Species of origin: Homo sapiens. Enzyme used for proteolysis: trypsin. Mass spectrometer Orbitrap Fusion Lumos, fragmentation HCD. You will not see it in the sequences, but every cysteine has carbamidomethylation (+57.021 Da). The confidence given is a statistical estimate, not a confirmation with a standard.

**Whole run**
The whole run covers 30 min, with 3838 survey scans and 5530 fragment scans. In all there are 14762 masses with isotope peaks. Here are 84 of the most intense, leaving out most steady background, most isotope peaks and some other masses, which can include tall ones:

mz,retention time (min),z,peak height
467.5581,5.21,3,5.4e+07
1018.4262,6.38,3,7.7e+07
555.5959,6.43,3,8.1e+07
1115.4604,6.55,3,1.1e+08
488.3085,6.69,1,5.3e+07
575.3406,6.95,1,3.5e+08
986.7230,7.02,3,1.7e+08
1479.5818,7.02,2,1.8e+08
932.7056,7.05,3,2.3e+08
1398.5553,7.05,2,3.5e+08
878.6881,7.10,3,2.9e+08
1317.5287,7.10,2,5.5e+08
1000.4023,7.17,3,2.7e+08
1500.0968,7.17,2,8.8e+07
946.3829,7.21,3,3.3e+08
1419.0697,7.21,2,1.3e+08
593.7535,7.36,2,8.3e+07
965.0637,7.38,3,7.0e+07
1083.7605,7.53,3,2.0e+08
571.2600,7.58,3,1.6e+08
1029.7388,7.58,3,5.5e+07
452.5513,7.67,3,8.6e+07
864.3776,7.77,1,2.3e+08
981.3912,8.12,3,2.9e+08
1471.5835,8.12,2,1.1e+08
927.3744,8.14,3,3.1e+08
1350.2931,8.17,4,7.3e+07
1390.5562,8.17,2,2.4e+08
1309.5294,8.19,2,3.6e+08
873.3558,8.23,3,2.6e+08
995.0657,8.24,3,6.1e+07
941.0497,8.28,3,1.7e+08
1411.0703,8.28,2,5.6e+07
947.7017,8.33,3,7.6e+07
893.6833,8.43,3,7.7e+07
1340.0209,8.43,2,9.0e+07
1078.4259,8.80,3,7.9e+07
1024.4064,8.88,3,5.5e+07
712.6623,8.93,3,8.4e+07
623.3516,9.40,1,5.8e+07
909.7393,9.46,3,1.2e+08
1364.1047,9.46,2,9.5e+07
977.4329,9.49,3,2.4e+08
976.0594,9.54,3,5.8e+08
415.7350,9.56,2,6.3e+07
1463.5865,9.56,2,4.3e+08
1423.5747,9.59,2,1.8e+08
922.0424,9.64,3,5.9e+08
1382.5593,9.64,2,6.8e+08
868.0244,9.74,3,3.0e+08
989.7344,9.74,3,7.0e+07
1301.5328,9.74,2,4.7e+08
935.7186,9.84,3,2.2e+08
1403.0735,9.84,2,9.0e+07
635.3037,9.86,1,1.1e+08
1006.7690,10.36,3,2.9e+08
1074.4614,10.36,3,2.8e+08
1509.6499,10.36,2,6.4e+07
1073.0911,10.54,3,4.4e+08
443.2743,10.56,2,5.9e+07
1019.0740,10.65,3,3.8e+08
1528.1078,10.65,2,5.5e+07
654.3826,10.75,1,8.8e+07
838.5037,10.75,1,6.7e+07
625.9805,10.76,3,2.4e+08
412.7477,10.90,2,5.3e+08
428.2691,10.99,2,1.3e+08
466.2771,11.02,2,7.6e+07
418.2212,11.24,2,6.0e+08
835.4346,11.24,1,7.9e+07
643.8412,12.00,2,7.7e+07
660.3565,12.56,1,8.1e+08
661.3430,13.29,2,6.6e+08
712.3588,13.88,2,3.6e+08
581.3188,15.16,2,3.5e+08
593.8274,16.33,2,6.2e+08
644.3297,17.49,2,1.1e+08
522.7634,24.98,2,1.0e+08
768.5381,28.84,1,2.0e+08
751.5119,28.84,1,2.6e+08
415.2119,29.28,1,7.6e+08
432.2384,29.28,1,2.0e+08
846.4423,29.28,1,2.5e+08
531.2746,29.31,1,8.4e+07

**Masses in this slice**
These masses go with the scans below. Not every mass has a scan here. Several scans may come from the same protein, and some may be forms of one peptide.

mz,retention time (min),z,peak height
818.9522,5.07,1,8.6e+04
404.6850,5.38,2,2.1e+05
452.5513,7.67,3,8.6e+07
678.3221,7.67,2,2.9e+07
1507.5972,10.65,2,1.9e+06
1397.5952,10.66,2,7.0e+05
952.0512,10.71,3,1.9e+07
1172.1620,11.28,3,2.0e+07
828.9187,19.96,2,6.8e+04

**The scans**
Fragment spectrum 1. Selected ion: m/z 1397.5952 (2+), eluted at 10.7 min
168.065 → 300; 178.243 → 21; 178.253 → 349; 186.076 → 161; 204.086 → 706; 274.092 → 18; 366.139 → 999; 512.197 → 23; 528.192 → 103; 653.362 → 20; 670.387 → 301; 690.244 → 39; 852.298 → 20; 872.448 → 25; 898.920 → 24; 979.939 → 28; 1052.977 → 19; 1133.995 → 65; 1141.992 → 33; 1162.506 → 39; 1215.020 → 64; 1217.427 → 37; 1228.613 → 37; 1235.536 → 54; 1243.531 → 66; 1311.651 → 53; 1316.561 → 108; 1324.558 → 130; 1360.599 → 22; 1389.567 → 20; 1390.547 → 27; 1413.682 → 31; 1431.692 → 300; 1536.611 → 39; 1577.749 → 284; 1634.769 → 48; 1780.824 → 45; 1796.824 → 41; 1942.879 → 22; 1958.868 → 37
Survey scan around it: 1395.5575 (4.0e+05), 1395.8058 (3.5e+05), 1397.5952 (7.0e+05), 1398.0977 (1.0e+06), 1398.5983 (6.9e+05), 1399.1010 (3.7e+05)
What each peak is:
m/z 670.387: y6
m/z 872.448: y8
m/z 653.362: y6-NH3
m/z 168.065: oxonium HexNAc-2H2O
m/z 186.076: oxonium HexNAc-H2O
m/z 204.086: oxonium HexNAc
m/z 366.139: oxonium HexHexNAc
m/z 512.197: oxonium HexHexNAcFuc
m/z 528.192: oxonium Hex2HexNAc
m/z 898.920: Y3^2
m/z 979.939: Y4^2
m/z 1228.613: Y0
m/z 1431.692: Y1
m/z 1577.749: Y1+Fuc
m/z 1634.769: Y2
m/z 1780.824: Y2+Fuc
m/z 1796.824: Y3
m/z 1958.868: Y4
Putative IDs:
1) EN[+1565.5601]ISDPTSPLR: probable

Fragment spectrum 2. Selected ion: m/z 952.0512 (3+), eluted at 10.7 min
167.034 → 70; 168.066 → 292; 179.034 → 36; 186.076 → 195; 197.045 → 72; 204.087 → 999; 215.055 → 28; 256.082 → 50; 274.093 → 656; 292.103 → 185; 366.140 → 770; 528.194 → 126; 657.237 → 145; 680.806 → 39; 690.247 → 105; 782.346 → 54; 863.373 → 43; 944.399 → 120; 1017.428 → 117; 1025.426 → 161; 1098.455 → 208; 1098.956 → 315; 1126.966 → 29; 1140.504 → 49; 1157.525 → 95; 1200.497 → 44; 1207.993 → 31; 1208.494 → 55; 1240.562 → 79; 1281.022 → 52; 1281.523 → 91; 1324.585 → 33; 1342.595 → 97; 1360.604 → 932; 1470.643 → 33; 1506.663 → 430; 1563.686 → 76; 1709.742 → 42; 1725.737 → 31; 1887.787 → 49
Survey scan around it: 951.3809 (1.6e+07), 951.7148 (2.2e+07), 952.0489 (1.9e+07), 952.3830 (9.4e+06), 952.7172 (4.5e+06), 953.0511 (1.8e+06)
What each peak is: no ion series assigned
Putative IDs: unidentified

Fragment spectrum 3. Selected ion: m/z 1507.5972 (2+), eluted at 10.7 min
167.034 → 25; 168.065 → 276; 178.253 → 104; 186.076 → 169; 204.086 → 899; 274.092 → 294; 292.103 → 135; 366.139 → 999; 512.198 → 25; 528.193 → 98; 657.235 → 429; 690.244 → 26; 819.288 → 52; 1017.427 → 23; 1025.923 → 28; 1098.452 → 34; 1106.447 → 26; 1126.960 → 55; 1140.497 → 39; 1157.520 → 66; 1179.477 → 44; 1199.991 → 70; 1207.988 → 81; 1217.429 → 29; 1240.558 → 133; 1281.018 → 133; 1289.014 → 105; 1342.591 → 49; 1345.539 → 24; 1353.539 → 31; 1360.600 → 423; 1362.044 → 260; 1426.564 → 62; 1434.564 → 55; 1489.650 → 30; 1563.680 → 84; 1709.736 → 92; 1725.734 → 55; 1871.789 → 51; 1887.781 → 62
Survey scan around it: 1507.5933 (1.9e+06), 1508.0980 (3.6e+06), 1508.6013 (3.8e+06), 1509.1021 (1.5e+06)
What each peak is: no ion series assigned
Putative IDs: no confident match

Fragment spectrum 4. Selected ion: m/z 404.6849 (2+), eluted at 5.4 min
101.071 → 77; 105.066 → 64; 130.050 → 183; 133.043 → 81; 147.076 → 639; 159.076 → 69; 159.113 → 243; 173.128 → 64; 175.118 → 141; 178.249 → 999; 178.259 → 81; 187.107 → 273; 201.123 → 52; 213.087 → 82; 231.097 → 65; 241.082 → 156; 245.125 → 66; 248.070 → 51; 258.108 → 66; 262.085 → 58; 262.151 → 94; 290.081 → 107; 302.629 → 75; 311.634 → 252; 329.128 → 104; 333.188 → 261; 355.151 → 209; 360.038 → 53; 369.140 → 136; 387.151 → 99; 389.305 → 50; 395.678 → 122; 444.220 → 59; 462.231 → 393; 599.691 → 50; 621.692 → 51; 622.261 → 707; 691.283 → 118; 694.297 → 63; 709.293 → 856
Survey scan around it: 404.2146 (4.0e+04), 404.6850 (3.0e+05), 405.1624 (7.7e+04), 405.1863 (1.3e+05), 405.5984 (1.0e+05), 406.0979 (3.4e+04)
What each peak is:
m/z 175.118: y1
m/z 333.188: y3
m/z 462.231: y4
m/z 622.261: y5
m/z 311.634: y5^2
m/z 709.293: y6
m/z 355.151: y6^2
m/z 187.107: b2
m/z 444.220: y4-H2O
m/z 302.629: y5-H2O^2
m/z 691.283: y6-H2O
m/z 329.128: b3-H2O
m/z 159.113: a2
m/z 395.678: precursor-H2O^2
m/z 159.076: SA internal
m/z 248.070: SC internal
m/z 262.085: CE-CO internal
m/z 290.081: CE internal
m/z 133.043: imm. C(cam)
Putative IDs:
1) VSCESAR: possible
2) VSECSAR: unlikely
These differ by one swap of neighbours.

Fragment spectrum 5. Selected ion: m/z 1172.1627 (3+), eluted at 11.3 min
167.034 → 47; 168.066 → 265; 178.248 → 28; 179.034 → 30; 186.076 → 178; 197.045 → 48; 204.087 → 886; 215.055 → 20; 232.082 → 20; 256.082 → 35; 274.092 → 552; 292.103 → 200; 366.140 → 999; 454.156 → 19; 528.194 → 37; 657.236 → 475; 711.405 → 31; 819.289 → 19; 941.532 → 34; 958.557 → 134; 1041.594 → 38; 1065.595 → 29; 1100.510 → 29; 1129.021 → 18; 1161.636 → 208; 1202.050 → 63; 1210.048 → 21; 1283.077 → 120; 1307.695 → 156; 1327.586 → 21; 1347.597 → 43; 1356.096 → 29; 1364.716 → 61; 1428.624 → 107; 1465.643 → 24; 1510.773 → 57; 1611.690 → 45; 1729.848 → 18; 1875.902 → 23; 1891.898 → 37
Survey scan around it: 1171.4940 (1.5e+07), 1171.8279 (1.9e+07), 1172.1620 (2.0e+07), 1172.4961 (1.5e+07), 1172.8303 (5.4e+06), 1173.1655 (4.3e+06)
What each peak is: no ion series assigned
Putative IDs: unassigned

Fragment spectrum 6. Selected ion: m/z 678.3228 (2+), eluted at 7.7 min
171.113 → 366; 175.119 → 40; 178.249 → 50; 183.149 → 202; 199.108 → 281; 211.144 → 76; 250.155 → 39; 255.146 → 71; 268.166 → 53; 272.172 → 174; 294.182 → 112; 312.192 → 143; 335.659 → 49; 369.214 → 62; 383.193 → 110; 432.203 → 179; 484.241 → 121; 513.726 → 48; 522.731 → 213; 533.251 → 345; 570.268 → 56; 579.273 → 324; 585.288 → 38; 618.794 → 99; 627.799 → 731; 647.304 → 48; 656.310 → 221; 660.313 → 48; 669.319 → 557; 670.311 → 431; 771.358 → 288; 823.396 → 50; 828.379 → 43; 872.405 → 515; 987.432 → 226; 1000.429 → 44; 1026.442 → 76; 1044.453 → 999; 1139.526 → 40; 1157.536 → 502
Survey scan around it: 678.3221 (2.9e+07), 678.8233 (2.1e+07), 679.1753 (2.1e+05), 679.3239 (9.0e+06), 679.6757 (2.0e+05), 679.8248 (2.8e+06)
What each peak is:
m/z 175.119: y1
m/z 272.172: y2
m/z 432.203: y3
m/z 533.251: y4
m/z 670.311: y5
m/z 771.358: y6
m/z 872.405: y7
m/z 987.432: y8
m/z 1044.453: y9
m/z 522.731: y9^2
m/z 1157.536: y10
m/z 579.273: y10^2
m/z 627.799: y11^2
m/z 199.108: b2
m/z 312.192: b3
m/z 369.214: b4
m/z 484.241: b5
m/z 585.288: b6
m/z 823.396: b8
m/z 255.146: y2-NH3
m/z 1026.442: y9-H2O
m/z 513.726: y9-H2O^2
m/z 1139.526: y10-H2O
m/z 570.268: y10-H2O^2
m/z 618.794: y11-H2O^2
m/z 294.182: b3-H2O
m/z 171.113: a2
m/z 669.319: precursor-H2O^2
m/z 183.149: PL-CO internal
m/z 211.144: PL internal
m/z 268.166: PLG internal
m/z 383.193: PLGD internal
Putative IDs:
1) TPLGDTTHTCPR: confident

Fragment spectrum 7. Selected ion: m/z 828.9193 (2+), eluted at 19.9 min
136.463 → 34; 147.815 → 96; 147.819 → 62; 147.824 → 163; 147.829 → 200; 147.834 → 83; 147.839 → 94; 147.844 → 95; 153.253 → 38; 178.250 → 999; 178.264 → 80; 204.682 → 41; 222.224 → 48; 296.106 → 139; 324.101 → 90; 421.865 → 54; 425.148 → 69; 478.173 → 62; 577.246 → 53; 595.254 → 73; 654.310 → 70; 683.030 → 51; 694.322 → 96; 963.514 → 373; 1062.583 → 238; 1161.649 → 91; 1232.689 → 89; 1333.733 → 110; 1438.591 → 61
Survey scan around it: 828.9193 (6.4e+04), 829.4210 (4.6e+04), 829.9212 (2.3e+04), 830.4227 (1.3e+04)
What each peak is:
m/z 654.310: y6
m/z 963.514: y9
m/z 1062.583: y10
m/z 1161.649: y11
m/z 1232.689: y12
m/z 1333.733: y13
m/z 324.101: b2
m/z 425.148: b3
m/z 595.254: b5
m/z 694.322: b6
m/z 478.173: b4-H2O
m/z 577.246: b5-H2O
m/z 296.106: a2
Putative IDs:
1) CYTAVVPLVYGGETK: probable

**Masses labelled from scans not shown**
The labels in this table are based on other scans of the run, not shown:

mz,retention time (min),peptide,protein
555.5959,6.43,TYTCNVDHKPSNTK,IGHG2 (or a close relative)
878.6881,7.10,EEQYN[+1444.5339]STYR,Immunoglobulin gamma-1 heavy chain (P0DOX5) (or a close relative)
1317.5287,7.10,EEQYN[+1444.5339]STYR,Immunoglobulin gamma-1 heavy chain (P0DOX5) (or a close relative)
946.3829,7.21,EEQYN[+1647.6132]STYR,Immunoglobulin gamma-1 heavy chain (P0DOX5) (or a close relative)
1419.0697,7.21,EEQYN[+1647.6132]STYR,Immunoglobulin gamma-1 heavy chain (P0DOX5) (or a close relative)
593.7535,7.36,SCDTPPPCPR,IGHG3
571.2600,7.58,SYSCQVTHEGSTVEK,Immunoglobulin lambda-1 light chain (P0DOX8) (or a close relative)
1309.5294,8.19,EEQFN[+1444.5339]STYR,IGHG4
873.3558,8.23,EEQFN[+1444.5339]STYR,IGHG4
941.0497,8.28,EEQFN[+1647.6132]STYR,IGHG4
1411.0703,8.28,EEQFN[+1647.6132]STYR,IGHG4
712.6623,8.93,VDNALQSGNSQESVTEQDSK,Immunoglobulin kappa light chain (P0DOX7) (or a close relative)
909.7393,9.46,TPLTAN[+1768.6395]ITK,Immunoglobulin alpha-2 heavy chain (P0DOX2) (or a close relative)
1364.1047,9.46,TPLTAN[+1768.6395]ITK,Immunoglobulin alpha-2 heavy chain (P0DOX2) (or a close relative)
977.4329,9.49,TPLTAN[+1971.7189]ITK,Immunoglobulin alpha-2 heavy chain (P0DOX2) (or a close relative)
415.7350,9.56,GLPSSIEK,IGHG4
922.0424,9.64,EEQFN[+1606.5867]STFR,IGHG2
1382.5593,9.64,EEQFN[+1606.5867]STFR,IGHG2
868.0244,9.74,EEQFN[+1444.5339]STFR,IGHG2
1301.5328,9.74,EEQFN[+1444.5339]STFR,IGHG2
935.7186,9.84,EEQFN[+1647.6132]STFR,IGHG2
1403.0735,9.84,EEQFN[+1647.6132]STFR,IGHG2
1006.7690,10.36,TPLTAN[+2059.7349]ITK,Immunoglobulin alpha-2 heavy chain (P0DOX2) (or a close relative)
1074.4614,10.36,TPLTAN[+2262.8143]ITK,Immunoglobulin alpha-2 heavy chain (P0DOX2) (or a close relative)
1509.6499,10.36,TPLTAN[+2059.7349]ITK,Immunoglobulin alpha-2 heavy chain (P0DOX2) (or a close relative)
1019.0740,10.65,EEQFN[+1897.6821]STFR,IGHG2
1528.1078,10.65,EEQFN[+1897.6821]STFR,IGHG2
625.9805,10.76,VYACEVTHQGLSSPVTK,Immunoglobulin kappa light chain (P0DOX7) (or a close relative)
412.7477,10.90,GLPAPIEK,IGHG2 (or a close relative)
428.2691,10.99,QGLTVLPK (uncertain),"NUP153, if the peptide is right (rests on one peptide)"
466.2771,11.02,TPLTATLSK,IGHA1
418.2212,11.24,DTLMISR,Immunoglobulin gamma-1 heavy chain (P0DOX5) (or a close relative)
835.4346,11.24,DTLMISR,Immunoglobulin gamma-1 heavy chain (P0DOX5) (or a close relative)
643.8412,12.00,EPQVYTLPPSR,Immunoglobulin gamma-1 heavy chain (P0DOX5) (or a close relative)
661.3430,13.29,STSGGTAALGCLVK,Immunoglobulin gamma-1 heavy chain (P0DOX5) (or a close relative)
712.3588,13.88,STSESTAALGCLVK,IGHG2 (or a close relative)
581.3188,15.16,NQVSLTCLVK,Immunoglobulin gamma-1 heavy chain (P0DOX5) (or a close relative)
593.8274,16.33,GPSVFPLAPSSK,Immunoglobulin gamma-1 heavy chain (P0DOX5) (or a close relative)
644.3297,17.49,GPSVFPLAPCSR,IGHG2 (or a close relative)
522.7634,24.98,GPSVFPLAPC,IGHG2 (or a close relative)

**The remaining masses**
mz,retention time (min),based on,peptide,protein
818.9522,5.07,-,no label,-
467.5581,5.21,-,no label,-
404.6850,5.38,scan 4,VSCESAR (only a guess),-
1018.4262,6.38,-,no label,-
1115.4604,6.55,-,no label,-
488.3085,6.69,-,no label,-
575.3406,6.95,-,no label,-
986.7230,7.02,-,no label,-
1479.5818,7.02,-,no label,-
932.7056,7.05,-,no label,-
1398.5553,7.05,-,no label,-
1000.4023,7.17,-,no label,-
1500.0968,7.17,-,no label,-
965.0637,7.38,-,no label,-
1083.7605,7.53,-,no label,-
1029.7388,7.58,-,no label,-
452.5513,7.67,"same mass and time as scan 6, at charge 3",TPLGDTTHTCPR,IGHG3
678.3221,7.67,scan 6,TPLGDTTHTCPR,IGHG3
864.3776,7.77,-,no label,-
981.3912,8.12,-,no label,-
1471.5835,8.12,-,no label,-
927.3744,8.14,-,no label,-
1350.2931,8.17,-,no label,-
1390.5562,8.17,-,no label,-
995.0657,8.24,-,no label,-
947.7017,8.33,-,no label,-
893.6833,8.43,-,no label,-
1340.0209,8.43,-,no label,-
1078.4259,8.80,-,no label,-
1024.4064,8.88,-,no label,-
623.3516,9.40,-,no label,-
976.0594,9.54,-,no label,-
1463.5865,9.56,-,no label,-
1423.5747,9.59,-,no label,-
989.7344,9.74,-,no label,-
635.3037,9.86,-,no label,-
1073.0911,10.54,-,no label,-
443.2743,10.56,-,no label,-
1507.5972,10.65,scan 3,no label,-
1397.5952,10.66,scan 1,EN[+1565.5601]ISDPTSPLR,JCHAIN
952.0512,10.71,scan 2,no label,-
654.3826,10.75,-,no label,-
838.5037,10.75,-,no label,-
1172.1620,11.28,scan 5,no label,-
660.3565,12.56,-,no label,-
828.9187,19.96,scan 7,CYTAVVPLVYGGETK,JCHAIN
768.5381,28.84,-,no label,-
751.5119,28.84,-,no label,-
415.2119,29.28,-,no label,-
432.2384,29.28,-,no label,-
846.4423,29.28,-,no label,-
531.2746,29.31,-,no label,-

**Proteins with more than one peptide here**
- Scans 1 and 7: 2 peptides of Immunoglobulin J chain (JCHAIN, P01591). These scans cover residues 70-80 and 131-145 of its 159 residues.